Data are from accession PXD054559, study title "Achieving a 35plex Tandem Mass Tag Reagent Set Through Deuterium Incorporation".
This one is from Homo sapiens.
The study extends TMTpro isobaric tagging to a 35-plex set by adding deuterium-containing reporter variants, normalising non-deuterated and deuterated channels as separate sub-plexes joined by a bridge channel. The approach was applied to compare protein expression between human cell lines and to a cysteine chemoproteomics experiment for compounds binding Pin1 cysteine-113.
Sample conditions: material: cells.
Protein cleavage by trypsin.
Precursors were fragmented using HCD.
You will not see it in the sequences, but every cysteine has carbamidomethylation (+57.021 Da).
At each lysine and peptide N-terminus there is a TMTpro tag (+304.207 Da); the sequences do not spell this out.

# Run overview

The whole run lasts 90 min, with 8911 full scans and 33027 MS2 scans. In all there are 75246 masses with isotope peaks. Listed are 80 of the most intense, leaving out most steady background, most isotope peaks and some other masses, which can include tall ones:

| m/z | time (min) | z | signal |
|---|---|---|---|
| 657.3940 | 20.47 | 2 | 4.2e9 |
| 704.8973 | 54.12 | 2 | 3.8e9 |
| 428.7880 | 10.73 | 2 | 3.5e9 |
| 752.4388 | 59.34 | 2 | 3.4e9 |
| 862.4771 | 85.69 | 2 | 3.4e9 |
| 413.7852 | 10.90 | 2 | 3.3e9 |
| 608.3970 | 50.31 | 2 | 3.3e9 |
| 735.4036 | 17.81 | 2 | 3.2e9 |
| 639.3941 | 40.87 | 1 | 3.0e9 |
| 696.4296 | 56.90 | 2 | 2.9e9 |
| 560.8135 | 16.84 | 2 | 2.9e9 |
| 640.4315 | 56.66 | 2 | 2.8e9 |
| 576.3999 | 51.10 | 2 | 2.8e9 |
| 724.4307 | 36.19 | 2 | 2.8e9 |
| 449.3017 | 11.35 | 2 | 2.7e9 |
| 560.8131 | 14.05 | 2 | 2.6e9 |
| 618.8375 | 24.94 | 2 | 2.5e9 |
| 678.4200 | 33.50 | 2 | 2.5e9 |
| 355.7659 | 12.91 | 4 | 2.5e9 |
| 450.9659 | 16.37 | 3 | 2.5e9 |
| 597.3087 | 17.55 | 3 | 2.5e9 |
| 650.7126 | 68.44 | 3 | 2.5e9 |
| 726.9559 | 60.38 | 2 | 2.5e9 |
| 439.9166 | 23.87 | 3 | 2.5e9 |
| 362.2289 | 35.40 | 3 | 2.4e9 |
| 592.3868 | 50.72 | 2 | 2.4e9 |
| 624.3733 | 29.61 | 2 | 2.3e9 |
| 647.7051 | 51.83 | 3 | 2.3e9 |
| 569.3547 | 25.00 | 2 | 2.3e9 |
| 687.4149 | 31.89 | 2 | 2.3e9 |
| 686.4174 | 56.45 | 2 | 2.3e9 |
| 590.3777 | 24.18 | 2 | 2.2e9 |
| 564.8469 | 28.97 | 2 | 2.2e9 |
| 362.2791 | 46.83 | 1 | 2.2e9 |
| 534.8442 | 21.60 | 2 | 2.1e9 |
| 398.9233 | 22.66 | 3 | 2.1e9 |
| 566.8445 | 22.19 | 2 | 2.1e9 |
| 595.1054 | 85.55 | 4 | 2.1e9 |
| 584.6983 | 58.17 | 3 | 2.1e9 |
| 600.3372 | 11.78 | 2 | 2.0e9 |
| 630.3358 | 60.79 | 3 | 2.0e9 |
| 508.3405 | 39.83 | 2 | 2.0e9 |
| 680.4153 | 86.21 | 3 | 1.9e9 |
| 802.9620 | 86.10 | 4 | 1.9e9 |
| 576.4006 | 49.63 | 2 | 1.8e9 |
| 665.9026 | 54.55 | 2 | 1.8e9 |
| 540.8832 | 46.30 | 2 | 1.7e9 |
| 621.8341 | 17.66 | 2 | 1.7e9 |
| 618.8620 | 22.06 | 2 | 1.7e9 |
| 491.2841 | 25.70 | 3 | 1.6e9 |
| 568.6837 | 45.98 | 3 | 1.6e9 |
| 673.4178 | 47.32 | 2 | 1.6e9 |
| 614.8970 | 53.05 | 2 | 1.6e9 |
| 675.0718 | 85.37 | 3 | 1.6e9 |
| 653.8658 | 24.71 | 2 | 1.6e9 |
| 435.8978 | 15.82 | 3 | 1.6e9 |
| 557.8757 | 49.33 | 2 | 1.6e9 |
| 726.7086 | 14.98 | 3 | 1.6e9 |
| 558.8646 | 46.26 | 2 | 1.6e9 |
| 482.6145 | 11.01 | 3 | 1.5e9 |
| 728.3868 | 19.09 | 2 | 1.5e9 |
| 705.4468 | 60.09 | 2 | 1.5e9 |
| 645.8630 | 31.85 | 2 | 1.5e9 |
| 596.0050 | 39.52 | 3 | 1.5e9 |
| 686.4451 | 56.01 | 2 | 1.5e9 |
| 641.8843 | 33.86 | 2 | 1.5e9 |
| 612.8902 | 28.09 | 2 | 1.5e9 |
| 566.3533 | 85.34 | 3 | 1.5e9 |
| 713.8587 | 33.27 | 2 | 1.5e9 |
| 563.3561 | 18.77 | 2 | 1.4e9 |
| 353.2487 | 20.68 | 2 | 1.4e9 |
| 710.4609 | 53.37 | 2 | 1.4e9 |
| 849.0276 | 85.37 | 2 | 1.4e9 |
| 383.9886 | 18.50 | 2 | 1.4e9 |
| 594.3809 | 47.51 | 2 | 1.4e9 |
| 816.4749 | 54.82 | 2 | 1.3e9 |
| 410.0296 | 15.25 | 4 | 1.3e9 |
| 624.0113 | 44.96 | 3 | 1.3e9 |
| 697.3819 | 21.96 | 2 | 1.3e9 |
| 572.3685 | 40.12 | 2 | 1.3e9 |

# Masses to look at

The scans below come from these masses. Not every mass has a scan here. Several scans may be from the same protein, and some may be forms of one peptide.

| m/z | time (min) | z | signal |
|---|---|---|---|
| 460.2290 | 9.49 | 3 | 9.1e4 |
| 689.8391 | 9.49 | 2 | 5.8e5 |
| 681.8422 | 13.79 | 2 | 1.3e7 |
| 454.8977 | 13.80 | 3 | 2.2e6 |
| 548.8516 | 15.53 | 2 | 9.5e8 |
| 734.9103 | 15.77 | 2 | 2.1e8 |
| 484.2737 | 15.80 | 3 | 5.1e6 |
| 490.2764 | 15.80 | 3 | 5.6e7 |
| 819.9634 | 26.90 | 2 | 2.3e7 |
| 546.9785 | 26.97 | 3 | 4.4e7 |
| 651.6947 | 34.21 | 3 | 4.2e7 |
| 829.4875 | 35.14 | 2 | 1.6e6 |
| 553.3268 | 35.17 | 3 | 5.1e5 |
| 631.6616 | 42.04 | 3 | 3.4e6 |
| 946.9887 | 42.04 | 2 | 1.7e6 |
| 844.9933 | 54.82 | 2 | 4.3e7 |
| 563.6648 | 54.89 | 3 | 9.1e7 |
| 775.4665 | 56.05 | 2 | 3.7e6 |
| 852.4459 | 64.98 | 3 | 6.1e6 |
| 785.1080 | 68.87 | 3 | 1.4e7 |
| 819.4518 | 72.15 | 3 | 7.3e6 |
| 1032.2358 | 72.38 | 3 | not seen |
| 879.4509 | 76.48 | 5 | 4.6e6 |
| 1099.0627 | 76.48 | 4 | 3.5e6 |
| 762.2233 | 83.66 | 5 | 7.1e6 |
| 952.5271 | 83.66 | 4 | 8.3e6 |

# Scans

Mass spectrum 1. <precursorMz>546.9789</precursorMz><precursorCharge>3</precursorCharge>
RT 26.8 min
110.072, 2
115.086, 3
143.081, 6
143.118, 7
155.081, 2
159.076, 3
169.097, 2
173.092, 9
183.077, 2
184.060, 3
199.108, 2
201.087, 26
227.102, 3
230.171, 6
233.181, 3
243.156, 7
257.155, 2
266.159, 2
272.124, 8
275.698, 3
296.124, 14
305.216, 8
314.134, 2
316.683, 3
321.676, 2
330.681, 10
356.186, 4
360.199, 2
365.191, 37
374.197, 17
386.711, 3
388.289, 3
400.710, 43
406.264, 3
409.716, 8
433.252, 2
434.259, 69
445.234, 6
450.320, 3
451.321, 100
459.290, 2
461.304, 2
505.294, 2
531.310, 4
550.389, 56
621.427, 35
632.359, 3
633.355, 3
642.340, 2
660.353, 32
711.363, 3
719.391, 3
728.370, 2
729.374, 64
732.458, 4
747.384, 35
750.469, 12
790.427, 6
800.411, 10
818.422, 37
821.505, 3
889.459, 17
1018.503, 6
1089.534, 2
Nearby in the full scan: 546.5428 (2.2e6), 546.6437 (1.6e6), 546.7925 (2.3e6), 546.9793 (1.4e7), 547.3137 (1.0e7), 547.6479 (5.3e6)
Interpretation: EPESAAEAVK
Reliability: firm, 99%
Fragment annotation: y1 = 451.321, y2 = 550.389, y2^2 = 275.698, y3 = 621.427, y4 = 750.469, y5 = 821.505, b1 = 434.259, b2 = 531.310, b3 = 660.353, b4 = 747.384, b5 = 818.422, b6 = 889.459, b7 = 1018.503, b8 = 1089.534, y4-H2O = 732.458, b3-H2O = 642.340, b4-H2O = 729.374, b5-H2O = 800.411, a1 = 406.264, a3 = 632.359, a4 = 719.391, a5 = 790.427, int(AA-CO) = 115.086, int(AA) = 143.081, int(SA) = 159.076, int(AE-CO) = 173.092, int(AE-H2O) = 183.077, int(PE-CO) = 199.108, int(AE) = 201.087, int(PE) = 227.102, int(AAE) = 272.124, int(PES-H2O) = 296.124, int(PES) = 314.134, whole tag = 305.216

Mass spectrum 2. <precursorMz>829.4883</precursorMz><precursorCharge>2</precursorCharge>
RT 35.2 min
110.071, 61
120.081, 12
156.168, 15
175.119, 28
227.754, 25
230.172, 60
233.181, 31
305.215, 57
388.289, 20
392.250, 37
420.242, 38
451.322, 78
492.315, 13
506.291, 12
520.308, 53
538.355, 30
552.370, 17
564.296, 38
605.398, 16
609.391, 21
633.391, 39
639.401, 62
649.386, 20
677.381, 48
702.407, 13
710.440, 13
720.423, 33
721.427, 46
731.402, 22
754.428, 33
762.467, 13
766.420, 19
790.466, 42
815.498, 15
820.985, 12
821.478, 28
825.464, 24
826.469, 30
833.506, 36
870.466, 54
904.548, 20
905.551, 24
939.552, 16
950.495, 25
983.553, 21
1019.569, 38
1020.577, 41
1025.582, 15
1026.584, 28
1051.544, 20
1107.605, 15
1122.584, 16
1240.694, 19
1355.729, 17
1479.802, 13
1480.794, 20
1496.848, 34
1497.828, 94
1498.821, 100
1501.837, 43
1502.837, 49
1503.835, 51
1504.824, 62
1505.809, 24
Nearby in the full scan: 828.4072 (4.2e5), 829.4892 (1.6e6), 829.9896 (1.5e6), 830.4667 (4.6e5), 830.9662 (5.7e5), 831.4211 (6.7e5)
Interpretation: SQLSLADSTK
Reliability: firm, 99%
Fragment annotation: y1 = 451.322, y2 = 552.370, y3 = 639.401, y4 = 754.428, y5 = 825.464, y7 = 1025.582, b1 = 392.250, b2 = 520.308, b3 = 633.391, b4 = 720.423, b5 = 833.506, b6 = 904.548, b7 = 1019.569, b4-H2O = 702.407, b5-H2O = 815.498, a2 = 492.315, a3 = 605.398, whole tag = 305.215, b7 iso1 = 1020.577

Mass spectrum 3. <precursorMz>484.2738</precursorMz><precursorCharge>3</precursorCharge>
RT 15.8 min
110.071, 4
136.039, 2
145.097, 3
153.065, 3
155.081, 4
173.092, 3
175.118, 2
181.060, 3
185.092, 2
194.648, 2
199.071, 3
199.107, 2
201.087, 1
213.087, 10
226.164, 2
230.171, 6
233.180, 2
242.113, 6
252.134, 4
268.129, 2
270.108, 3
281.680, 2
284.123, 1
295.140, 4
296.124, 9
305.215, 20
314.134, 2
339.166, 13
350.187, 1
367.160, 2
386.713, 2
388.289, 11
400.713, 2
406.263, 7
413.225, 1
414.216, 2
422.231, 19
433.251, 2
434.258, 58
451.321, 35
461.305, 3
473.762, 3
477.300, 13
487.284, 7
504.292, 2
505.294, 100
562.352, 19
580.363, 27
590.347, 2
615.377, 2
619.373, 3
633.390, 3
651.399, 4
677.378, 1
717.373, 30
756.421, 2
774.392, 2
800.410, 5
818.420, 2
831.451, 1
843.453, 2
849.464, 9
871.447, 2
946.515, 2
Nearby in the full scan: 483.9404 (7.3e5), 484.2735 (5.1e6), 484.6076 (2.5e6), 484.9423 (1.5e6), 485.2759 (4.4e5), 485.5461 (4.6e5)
Interpretation: EAPDT[Dehydrated]AEK
Reliability: fair, 75%
Runners-up: EAPDTAE[Dehydrated]K, speculative, 10%
Fragment annotation (first sequence): y1 = 451.321, y1^2 = 226.164, y2 = 580.363, y3 = 651.399, y5 = 849.464, y6 = 946.515, y6^2 = 473.762, b1 = 434.258, b2 = 505.294, b4 = 717.373, b5 = 800.410, b6 = 871.447, y2-H2O = 562.352, y2-H2O^2 = 281.680, y3-H2O = 633.390, y5-H2O = 831.451, b2-H2O = 487.284, a1 = 406.263, a2 = 477.300, a6 = 843.453, int(T[Dehydrated]A) = 155.081, int(AE-CO) = 173.092, int(DT[Dehydrated]-H2O) = 181.060, int(PD-CO) = 185.092, int(DT[Dehydrated]) = 199.071, int(AE) = 201.087, int(PD) = 213.087, int(DT[Dehydrated]A) = 270.108, int(APD) = 284.123, int(PDT[Dehydrated]) = 296.124, int(APDT[Dehydrated]) = 367.160, whole tag = 305.215

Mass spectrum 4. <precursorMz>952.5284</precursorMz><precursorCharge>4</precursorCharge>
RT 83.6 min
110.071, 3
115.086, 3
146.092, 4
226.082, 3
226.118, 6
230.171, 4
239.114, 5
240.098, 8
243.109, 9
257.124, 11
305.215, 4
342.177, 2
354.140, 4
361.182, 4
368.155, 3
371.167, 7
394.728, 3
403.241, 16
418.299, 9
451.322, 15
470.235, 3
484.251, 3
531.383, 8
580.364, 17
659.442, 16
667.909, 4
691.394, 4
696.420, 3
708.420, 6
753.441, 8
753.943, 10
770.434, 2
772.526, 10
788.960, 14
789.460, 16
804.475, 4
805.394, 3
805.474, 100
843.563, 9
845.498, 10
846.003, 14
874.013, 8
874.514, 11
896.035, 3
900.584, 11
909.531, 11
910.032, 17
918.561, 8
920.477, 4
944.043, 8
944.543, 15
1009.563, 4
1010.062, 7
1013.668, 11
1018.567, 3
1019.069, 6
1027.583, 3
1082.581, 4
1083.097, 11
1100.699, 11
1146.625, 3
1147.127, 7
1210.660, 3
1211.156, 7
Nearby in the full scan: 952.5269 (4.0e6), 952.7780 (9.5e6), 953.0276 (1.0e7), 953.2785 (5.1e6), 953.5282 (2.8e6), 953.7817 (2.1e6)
Interpretation: LLQIAGISPHGNALGASMQQQVNQQIPQEK
Reliability: firm, 99%
Fragment annotation: y1 = 451.322, y2 = 580.364, y3 = 708.420, y4 = 805.474, y4^2 = 403.241, y5 = 918.561, b1 = 418.299, b2 = 531.383, b3 = 659.442, b4 = 772.526, b5 = 843.563, b6 = 900.584, b7 = 1013.668, b8 = 1100.699, b10^2 = 667.909, b11^2 = 696.420, b12^2 = 753.441, b13^2 = 788.960, b14^2 = 845.498, b15^2 = 874.013, b16^2 = 909.531, b18^2 = 1018.567, b20^2 = 1146.625, b21^2 = 1210.660, y3-NH3 = 691.394, y4-NH3^2 = 394.728, b17-H2O^2 = 944.043, b17-NH3^2 = 944.543, b18-H2O^2 = 1009.563, b18-NH3^2 = 1010.062, int(PQ) = 226.118, int(NQ) = 243.109, int(QQ) = 257.124, int(QVN) = 342.177, int(NQQ) = 371.167, int(QQVN) = 470.235, int(QQQV) = 484.251, imm. H = 110.071, whole tag = 305.215, b12^2 iso1 = 753.943, b13^2 iso1 = 789.460, b14^2 iso1 = 846.003, b15^2 iso1 = 874.514, b16^2 iso1 = 910.032, b18^2 iso1 = 1019.069, b20^2 iso1 = 1147.127, b21^2 iso1 = 1211.156

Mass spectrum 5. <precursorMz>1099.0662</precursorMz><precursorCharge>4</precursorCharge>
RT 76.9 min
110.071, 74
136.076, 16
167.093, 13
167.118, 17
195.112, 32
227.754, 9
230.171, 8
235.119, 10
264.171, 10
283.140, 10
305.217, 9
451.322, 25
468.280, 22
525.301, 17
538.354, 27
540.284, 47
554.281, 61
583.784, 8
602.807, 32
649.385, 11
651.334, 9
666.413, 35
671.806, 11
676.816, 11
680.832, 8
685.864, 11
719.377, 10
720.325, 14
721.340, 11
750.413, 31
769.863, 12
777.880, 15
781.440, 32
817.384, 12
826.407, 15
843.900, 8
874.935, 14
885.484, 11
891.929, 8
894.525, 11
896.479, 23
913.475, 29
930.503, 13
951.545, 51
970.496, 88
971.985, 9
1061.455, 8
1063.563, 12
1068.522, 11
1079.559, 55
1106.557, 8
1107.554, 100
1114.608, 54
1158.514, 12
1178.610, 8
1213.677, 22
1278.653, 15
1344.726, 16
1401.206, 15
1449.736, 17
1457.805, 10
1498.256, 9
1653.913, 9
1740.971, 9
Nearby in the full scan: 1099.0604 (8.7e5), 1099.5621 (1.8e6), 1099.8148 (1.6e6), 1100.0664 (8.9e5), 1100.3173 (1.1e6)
Interpretation: YGPQYGHPPPPPPPPEYGPHADSPVLMVYGLDQSK
Reliability: firm, 99%
Fragment annotation: y1 = 451.322, y2 = 538.354, y3 = 666.413, y4 = 781.440, y5 = 894.525, y6 = 951.545, y7 = 1114.608, y8 = 1213.677, y9 = 1344.726, y10 = 1457.805, y12 = 1653.913, y13 = 1740.971, y23^2 = 1401.206, y24^2 = 1449.736, y25^2 = 1498.256, b1 = 468.280, b2 = 525.301, b4 = 750.413, b5 = 913.475, b6 = 970.496, b7 = 1107.554, b7^2 = 554.281, b8^2 = 602.807, b9^2 = 651.334, y3-NH3 = 649.385, a5 = 885.484, a7 = 1079.559, int(PP-CO) = 167.118, int(PP) = 195.112, int(HP) = 235.119, int(GPQ) = 283.140, imm. H = 110.071, imm. Y = 136.076, whole tag = 305.217

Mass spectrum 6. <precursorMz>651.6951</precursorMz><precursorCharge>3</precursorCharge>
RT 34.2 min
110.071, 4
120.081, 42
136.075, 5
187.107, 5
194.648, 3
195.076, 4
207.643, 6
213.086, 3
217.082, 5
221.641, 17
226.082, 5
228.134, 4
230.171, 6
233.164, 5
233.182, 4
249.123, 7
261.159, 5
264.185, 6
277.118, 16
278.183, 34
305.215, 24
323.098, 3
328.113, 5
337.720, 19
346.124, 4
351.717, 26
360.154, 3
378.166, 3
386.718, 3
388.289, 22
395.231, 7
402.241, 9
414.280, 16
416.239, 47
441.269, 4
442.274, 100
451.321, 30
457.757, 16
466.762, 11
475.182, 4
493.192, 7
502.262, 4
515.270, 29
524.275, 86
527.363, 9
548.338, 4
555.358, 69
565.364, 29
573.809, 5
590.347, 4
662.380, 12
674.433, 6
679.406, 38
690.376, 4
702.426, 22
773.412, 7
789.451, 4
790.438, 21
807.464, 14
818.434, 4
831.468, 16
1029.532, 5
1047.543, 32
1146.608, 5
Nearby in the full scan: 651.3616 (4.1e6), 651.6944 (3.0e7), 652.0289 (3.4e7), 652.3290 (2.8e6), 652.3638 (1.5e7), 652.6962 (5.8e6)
Interpretation: HLFETDVQNNK
Reliability: firm, 99%
Fragment annotation: y1 = 451.321, y2 = 565.364, y3 = 679.406, y4 = 807.464, b1 = 442.274, b1^2 = 221.641, b2 = 555.358, b2^2 = 278.183, b3 = 702.426, b3^2 = 351.717, b4 = 831.468, b4^2 = 416.239, b5^2 = 466.762, b6 = 1047.543, b6^2 = 524.275, b7 = 1146.608, b7^2 = 573.809, y2-NH3 = 548.338, y3-NH3 = 662.380, y4-H2O = 789.451, y4-NH3 = 790.438, b5-H2O^2 = 457.757, b6-H2O = 1029.532, b6-H2O^2 = 515.270, a1 = 414.280, a2 = 527.363, a3 = 674.433, int(TD) = 217.082, int(VQ) = 228.134, int(LF-CO) = 233.164, int(FE-CO) = 249.123, int(LF) = 261.159, int(FE) = 277.118, int(ETD-H2O) = 328.113, int(ETD) = 346.124, int(FET-H2O) = 360.154, int(FET) = 378.166, int(FETD) = 493.192, imm. H = 110.071, imm. F = 120.081, whole tag = 305.215

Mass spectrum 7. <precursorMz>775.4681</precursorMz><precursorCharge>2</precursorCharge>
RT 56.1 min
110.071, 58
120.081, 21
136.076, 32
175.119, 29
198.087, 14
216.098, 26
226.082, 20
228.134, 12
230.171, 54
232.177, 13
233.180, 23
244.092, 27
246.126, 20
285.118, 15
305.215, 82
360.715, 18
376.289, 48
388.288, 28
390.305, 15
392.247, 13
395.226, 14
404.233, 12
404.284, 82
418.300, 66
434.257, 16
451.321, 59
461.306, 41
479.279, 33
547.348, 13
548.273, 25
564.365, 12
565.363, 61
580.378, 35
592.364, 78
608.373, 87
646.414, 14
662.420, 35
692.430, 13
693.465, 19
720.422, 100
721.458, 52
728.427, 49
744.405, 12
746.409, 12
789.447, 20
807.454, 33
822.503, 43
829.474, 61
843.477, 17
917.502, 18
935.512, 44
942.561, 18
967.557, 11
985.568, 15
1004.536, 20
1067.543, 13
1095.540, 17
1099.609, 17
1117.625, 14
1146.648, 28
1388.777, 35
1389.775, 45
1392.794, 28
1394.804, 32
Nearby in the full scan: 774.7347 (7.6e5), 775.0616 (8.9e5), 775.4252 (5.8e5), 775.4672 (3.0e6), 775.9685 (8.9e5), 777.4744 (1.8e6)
Interpretation: VGFITYNK
Reliability: firm, 99%
Fragment annotation: y1 = 451.321, y2 = 565.363, y3 = 728.427, y4 = 829.474, y5 = 942.561, y7 = 1146.648, b1 = 404.284, b2 = 461.306, b3 = 608.373, b4 = 721.458, b5 = 822.503, b6 = 985.568, b7 = 1099.609, b6-H2O = 967.557, a1 = 376.289, a3 = 580.378, a4 = 693.465, imm. F = 120.081, imm. Y = 136.076, whole tag = 305.215

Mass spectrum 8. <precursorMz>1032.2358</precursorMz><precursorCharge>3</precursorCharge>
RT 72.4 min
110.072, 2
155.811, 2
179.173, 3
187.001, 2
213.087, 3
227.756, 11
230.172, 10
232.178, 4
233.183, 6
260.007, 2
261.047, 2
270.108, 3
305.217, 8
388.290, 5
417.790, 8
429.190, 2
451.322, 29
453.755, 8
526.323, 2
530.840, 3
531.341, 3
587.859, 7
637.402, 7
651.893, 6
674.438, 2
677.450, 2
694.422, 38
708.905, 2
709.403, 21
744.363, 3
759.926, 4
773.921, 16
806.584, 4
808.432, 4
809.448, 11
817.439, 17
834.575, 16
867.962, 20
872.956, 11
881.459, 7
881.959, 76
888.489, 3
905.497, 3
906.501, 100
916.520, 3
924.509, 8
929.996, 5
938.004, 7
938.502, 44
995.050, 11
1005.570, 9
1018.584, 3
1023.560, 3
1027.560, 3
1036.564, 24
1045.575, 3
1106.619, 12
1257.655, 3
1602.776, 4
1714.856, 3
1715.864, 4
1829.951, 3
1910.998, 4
Interpretation: PKPENQDESELLTVPDGWK
Reliability: firm, 99%
Fragment annotation: y1 = 451.322, y2 = 637.402, y3 = 694.422, y4 = 809.448, y5 = 906.501, y5^2 = 453.755, y6 = 1005.570, y7 = 1106.619, b2 = 834.575, b2^2 = 417.790, b4^2 = 530.840, b5^2 = 587.859, b6^2 = 651.893, b7^2 = 709.403, b8^2 = 773.921, b9^2 = 817.439, b10^2 = 881.959, b11^2 = 938.502, b12^2 = 995.050, b13^2 = 1045.575, y5-H2O = 888.489, b9-H2O^2 = 808.432, b10-H2O^2 = 872.956, b11-NH3^2 = 929.996, b13-H2O^2 = 1036.564, a2 = 806.584, int(PD) = 213.087, int(PDG) = 270.108, whole tag = 305.217, b4^2 iso1 = 531.341

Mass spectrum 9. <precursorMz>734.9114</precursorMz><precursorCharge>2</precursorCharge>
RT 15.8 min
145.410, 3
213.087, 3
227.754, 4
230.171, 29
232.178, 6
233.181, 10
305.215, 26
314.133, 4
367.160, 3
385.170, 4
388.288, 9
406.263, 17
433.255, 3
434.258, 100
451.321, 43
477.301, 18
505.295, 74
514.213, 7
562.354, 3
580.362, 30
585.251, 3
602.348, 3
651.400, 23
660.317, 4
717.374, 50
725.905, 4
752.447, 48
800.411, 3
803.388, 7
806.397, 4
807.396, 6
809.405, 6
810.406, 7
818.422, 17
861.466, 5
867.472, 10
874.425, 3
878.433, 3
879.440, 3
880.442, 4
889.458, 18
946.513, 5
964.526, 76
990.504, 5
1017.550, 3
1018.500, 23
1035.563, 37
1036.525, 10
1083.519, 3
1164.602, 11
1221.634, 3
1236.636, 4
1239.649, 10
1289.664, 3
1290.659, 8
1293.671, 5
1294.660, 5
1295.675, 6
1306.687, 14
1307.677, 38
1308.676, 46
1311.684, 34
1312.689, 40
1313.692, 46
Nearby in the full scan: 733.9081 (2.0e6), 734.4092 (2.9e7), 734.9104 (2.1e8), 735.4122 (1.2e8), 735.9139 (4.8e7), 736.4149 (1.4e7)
Interpretation: EAPDTAEK
Reliability: firm, 99%
Fragment annotation: y1 = 451.321, y2 = 580.362, y3 = 651.400, y4 = 752.447, y5 = 867.472, y6 = 964.526, y7 = 1035.563, b1 = 434.258, b2 = 505.295, b3 = 602.348, b4 = 717.374, b5 = 818.422, b6 = 889.458, b7 = 1018.500, y2-H2O = 562.354, y6-H2O = 946.513, y7-H2O = 1017.550, b5-H2O = 800.411, a1 = 406.263, a2 = 477.301, a6 = 861.466, a7 = 990.504, parent-H2O^2 = 725.905, int(PD) = 213.087, int(PDT) = 314.133, int(APDT) = 385.170, int(PDTAE) = 514.213, whole tag = 305.215

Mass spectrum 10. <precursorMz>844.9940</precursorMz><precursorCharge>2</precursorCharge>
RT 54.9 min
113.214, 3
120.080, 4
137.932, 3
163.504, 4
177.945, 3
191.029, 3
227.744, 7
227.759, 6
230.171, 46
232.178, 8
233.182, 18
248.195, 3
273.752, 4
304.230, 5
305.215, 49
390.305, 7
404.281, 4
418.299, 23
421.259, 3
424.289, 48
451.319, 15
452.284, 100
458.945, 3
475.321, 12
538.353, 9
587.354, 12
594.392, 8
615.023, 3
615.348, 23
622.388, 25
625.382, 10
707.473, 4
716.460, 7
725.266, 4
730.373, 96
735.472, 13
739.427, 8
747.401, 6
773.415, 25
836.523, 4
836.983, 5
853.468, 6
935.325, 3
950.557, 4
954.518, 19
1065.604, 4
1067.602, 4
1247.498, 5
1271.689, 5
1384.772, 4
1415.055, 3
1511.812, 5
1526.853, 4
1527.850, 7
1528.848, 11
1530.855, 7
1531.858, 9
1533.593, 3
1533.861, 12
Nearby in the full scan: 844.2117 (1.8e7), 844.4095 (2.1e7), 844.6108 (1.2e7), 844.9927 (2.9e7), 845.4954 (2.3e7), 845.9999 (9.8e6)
Interpretation: LGFITNNSSK
Reliability: firm, 99%
Fragment annotation: y1 = 451.319, y2 = 538.353, y3 = 625.382, y4 = 739.427, y5 = 853.468, y6 = 954.518, y7 = 1067.602, y9 = 1271.689, b1 = 418.299, b2 = 475.321, b3 = 622.388, b4 = 735.472, b5 = 836.523, b6 = 950.557, a1 = 390.305, a3 = 594.392, a4 = 707.473, imm. F = 120.080, whole tag = 305.215

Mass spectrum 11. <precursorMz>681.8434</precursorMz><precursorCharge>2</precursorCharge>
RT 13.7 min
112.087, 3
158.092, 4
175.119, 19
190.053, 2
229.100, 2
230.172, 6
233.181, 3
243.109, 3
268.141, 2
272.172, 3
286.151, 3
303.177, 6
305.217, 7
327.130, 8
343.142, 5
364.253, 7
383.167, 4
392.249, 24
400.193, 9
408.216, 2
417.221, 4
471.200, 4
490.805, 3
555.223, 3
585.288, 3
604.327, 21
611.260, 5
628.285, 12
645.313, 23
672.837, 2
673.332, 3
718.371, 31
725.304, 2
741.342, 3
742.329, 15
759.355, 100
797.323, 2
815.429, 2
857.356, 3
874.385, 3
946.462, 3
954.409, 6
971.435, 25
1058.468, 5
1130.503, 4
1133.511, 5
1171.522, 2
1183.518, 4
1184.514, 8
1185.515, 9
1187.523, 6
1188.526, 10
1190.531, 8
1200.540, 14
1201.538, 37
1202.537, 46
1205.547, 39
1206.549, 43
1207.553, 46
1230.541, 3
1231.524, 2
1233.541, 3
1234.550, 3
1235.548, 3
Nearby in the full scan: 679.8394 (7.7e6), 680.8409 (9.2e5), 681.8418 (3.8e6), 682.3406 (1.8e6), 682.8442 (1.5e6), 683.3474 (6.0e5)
Interpretation: SPDNPMNQR
Reliability: firm, 99%
Fragment annotation: y1 = 175.119, y2 = 303.177, y3 = 417.221, y5 = 645.313, y6 = 759.355, y7 = 874.385, y8 = 971.435, b1 = 392.249, b3 = 604.327, b4 = 718.371, b5 = 815.429, b6 = 946.462, y1-NH3 = 158.092, y2-NH3 = 286.151, y3-NH3 = 400.193, y5-NH3 = 628.285, y6-NH3 = 742.329, y7-NH3 = 857.356, y8-NH3 = 954.409, a1 = 364.253, parent-H2O^2 = 672.837, parent-NH3^2 = 673.332, int(PM) = 229.100, int(NQ) = 243.109, int(PDN) = 327.130, int(NPM) = 343.142, int(PMNQ) = 471.200, int(PDNPM) = 555.223, imm. R-NH3 = 112.087, whole tag = 305.217

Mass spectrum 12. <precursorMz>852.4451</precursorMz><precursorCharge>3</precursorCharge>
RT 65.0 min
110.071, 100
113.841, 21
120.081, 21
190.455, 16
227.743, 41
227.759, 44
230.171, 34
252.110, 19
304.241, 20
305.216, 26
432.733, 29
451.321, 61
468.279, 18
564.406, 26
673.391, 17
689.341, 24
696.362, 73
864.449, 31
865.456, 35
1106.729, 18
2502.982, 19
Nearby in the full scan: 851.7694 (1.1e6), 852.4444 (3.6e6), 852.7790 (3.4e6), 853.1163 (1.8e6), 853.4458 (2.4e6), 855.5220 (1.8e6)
Interpretation: no reliable match

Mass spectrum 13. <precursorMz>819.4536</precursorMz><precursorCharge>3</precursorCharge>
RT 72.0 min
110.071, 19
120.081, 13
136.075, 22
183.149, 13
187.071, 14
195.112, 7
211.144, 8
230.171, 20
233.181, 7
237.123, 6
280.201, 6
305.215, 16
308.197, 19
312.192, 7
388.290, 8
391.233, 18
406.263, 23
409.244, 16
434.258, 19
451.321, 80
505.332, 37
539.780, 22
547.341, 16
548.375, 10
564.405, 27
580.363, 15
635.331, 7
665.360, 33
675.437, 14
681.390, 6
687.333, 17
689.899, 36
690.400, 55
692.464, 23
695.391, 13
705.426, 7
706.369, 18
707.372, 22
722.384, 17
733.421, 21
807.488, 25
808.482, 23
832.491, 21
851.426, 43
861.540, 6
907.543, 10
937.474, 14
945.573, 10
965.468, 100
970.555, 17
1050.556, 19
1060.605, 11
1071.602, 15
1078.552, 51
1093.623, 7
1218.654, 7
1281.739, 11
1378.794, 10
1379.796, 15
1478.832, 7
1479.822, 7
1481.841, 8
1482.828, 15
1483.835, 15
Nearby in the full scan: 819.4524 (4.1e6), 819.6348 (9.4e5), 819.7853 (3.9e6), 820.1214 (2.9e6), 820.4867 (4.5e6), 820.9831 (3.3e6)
Interpretation: TVCGENLPPLTYDQLK
Reliability: firm, 99%
Fragment annotation: y1 = 451.321, y2 = 564.405, y3 = 692.464, y4 = 807.488, y5 = 970.555, y6 = 1071.602, y8 = 1281.739, y9 = 1378.794, y9^2 = 689.899, b1 = 406.263, b2 = 505.332, b3 = 665.360, b4 = 722.384, b5 = 851.426, b6 = 965.468, b7 = 1078.552, y3-NH3 = 675.437, y9-NH3^2 = 681.390, a6 = 937.474, a7 = 1050.556, int(LP-CO) = 183.149, int(GE) = 187.071, int(PP) = 195.112, int(LP) = 211.144, int(LPP) = 308.197, int(PLT) = 312.192, int(PPLT) = 409.244, int(PPLTYD) = 687.333, imm. Y = 136.075, whole tag = 305.215, y9^2 iso1 = 690.400, y9 iso1 = 1379.796

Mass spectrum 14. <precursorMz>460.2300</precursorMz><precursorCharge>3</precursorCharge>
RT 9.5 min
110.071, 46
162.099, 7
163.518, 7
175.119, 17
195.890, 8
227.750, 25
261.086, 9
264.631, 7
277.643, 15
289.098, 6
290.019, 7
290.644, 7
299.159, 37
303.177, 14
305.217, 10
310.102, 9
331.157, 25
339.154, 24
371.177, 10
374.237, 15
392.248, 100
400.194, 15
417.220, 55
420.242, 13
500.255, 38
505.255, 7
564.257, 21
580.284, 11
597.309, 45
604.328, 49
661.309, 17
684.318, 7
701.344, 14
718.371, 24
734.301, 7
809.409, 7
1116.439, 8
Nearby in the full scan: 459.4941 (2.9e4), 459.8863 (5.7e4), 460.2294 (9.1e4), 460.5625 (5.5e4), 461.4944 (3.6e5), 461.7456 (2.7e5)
Against scan 11, this peptide measures about 16.00 Da heavier. The peaks in common include scan 11's b1, b3, b4, y1, y2 and y3. Shifted by that mass: that scan's y5 to 661.309.
Interpretation: SPDNPM[Oxidation]NQR
Reliability: firm, 99%
Fragment annotation: y1 = 175.119, y2 = 303.177, y3 = 417.220, y4 = 564.257, y5 = 661.309, y5^2 = 331.157, b1 = 392.248, b3 = 604.328, b4 = 718.371, y3-NH3 = 400.194, y4-CH4SO = 500.255, y5-CH4SO = 597.309, y5-CH4SO^2 = 299.159, b4-NH3 = 701.344, whole tag = 305.217

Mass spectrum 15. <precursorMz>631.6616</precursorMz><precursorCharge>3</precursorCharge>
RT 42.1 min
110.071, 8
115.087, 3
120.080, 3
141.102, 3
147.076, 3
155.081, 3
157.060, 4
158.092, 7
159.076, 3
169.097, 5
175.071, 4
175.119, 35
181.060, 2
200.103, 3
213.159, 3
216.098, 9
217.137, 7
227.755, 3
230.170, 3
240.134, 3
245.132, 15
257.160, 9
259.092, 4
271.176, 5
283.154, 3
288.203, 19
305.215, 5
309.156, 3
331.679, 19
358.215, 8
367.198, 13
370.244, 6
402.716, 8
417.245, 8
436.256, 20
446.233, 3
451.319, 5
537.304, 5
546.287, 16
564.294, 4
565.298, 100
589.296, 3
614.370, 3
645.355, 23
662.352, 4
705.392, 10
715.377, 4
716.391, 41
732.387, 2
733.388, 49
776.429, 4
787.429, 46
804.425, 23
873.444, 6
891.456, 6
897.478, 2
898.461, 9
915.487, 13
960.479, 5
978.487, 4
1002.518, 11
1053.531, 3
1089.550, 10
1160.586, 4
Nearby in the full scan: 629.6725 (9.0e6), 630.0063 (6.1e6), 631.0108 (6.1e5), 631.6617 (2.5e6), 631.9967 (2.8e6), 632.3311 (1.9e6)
Interpretation: MEPAASSQAAVEELR
Reliability: firm, 99%
Fragment annotation: y1 = 175.119, y2 = 288.203, y3 = 417.245, y4 = 546.287, y5 = 645.355, y6 = 716.391, y7 = 787.429, y8 = 915.487, y9 = 1002.518, y10 = 1089.550, y11 = 1160.586, b1 = 436.256, b2 = 565.298, b3 = 662.352, b4 = 733.388, b5 = 804.425, b6 = 891.456, b7 = 978.487, y1-NH3 = 158.092, y2-NH3 = 271.176, y8-H2O = 897.478, y8-NH3 = 898.461, b4-H2O = 715.377, b6-H2O = 873.444, b7-H2O = 960.479, a2 = 537.304, a4 = 705.392, a5 = 776.429, int(PA-CO) = 141.102, int(SS-CO) = 147.076, int(SS-H2O) = 157.060, int(AS) = 159.076, int(PA) = 169.097, int(SS) = 175.071, int(QA) = 200.103, int(SQ) = 216.098, int(PAA) = 240.134, int(EE) = 259.092, whole tag = 305.215

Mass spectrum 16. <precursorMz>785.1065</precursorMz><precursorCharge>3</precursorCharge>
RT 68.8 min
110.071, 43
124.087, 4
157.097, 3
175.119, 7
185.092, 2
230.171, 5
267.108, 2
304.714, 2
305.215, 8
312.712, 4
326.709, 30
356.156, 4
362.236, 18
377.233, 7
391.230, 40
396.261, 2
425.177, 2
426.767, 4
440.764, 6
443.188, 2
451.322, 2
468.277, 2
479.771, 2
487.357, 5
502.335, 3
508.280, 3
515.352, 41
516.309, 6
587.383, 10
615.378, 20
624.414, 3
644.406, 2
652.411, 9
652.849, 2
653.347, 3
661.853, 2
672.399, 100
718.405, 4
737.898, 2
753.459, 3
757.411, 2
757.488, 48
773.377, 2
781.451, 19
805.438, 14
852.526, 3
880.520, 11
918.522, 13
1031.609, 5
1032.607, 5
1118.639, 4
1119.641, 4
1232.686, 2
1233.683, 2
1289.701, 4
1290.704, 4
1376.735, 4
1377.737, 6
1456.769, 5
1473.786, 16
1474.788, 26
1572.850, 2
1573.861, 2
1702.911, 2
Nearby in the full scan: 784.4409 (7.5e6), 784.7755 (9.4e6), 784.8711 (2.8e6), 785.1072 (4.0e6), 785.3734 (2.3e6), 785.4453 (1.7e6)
Interpretation: PLHEVPSGNSLLSSETILR
Reliability: firm, 99%
Fragment annotation: y1 = 175.119, y4 = 502.335, y6 = 718.405, y7 = 805.438, y8 = 918.522, y9 = 1031.609, y9^2 = 516.309, y10 = 1118.639, y11 = 1232.686, y12 = 1289.701, y13 = 1376.735, y14 = 1473.786, y15 = 1572.850, b2 = 515.352, b3 = 652.411, b3^2 = 326.709, b4 = 781.451, b4^2 = 391.230, b5 = 880.520, b5^2 = 440.764, b10^2 = 661.853, y14-NH3 = 1456.769, b10-H2O^2 = 652.849, b10-NH3^2 = 653.347, a2 = 487.357, a3 = 624.414, a4 = 753.459, a5 = 852.526, int(PS-CO) = 157.097, int(PS) = 185.092, int(HE) = 267.108, int(PSGN) = 356.156, int(PSGNS) = 443.188, imm. H = 110.071, whole tag = 305.215, y9 iso1 = 1032.607, y10 iso1 = 1119.641, y11 iso1 = 1233.683, y12 iso1 = 1290.704, y13 iso1 = 1377.737, y14 iso1 = 1474.788, y15 iso1 = 1573.861

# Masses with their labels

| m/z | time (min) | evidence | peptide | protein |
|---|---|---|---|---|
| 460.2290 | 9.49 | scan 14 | SPDNPM[Oxidation]NQR | CCDC124 |
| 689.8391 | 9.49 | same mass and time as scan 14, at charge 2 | SPDNPM[Oxidation]NQR | CCDC124 |
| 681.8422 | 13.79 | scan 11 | SPDNPMNQR | CCDC124 |
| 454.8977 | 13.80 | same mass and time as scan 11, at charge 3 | SPDNPMNQR | CCDC124 |
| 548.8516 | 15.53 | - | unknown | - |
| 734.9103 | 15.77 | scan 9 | EAPDTAEK | CCDC124 |
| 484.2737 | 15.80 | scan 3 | EAPDT[Dehydrated]AEK (site uncertain) | CCDC124 |
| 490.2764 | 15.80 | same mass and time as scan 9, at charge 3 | EAPDTAEK | CCDC124 |
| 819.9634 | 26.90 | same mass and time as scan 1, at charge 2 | EPESAAEAVK | CLPX |
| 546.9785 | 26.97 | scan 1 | EPESAAEAVK | CLPX |
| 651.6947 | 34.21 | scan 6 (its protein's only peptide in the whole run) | HLFETDVQNNK | MPP7 (rests on one peptide) |
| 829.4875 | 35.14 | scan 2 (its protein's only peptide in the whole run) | SQLSLADSTK | CCDC71L (rests on one peptide) |
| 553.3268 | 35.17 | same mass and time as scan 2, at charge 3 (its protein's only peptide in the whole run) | SQLSLADSTK | CCDC71L (rests on one peptide) |
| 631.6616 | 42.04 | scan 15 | MEPAASSQAAVEELR | SH3KBP1 |
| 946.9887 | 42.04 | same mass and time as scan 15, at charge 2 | MEPAASSQAAVEELR | SH3KBP1 |
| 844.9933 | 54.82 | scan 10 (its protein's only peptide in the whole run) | LGFITNNSSK | PGP (rests on one peptide) |
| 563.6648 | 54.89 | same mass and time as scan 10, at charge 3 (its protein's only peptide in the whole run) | LGFITNNSSK | PGP (rests on one peptide) |
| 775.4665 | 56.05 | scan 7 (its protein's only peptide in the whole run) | VGFITYNK | SEC24D (rests on one peptide) |
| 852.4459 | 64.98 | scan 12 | unknown | - |
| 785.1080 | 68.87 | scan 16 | PLHEVPSGNSLLSSETILR | SH3KBP1 |
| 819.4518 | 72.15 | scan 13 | TVCGENLPPLTYDQLK | CYP51A1 |
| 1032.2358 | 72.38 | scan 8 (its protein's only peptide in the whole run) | PKPENQDESELLTVPDGWK | KRR1 (rests on one peptide) |
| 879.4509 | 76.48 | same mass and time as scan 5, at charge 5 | YGPQYGHPPPPPPPPEYGPHADSPVLMVYGLDQSK | HNRNPL |
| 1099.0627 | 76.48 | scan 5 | YGPQYGHPPPPPPPPEYGPHADSPVLMVYGLDQSK | HNRNPL |
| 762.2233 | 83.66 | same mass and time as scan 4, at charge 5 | LLQIAGISPHGNALGASMQQQVNQQIPQEK | CLPX |
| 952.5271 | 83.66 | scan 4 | LLQIAGISPHGNALGASMQQQVNQQIPQEK | CLPX |

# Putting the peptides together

- Scans 1 and 4: 2 peptides of ATP-dependent clpX-like chaperone, mitochondrial (CLPX, O76031). These scans cover residues 149-158 and 240-269 of its 633 residues.
- Scans 3, 9, 11 and 14: 2 peptides of Coiled-coil domain-containing protein 124 (CCDC124, Q96CT7). These scans cover residues 112-119 and 207-215 of its 223 residues.
- Scans 15 and 16: 2 peptides of SH3 domain-containing kinase-binding protein 1 (SH3KBP1, Q96B97). These scans cover residues 73-91 and 599-613 of its 665 residues.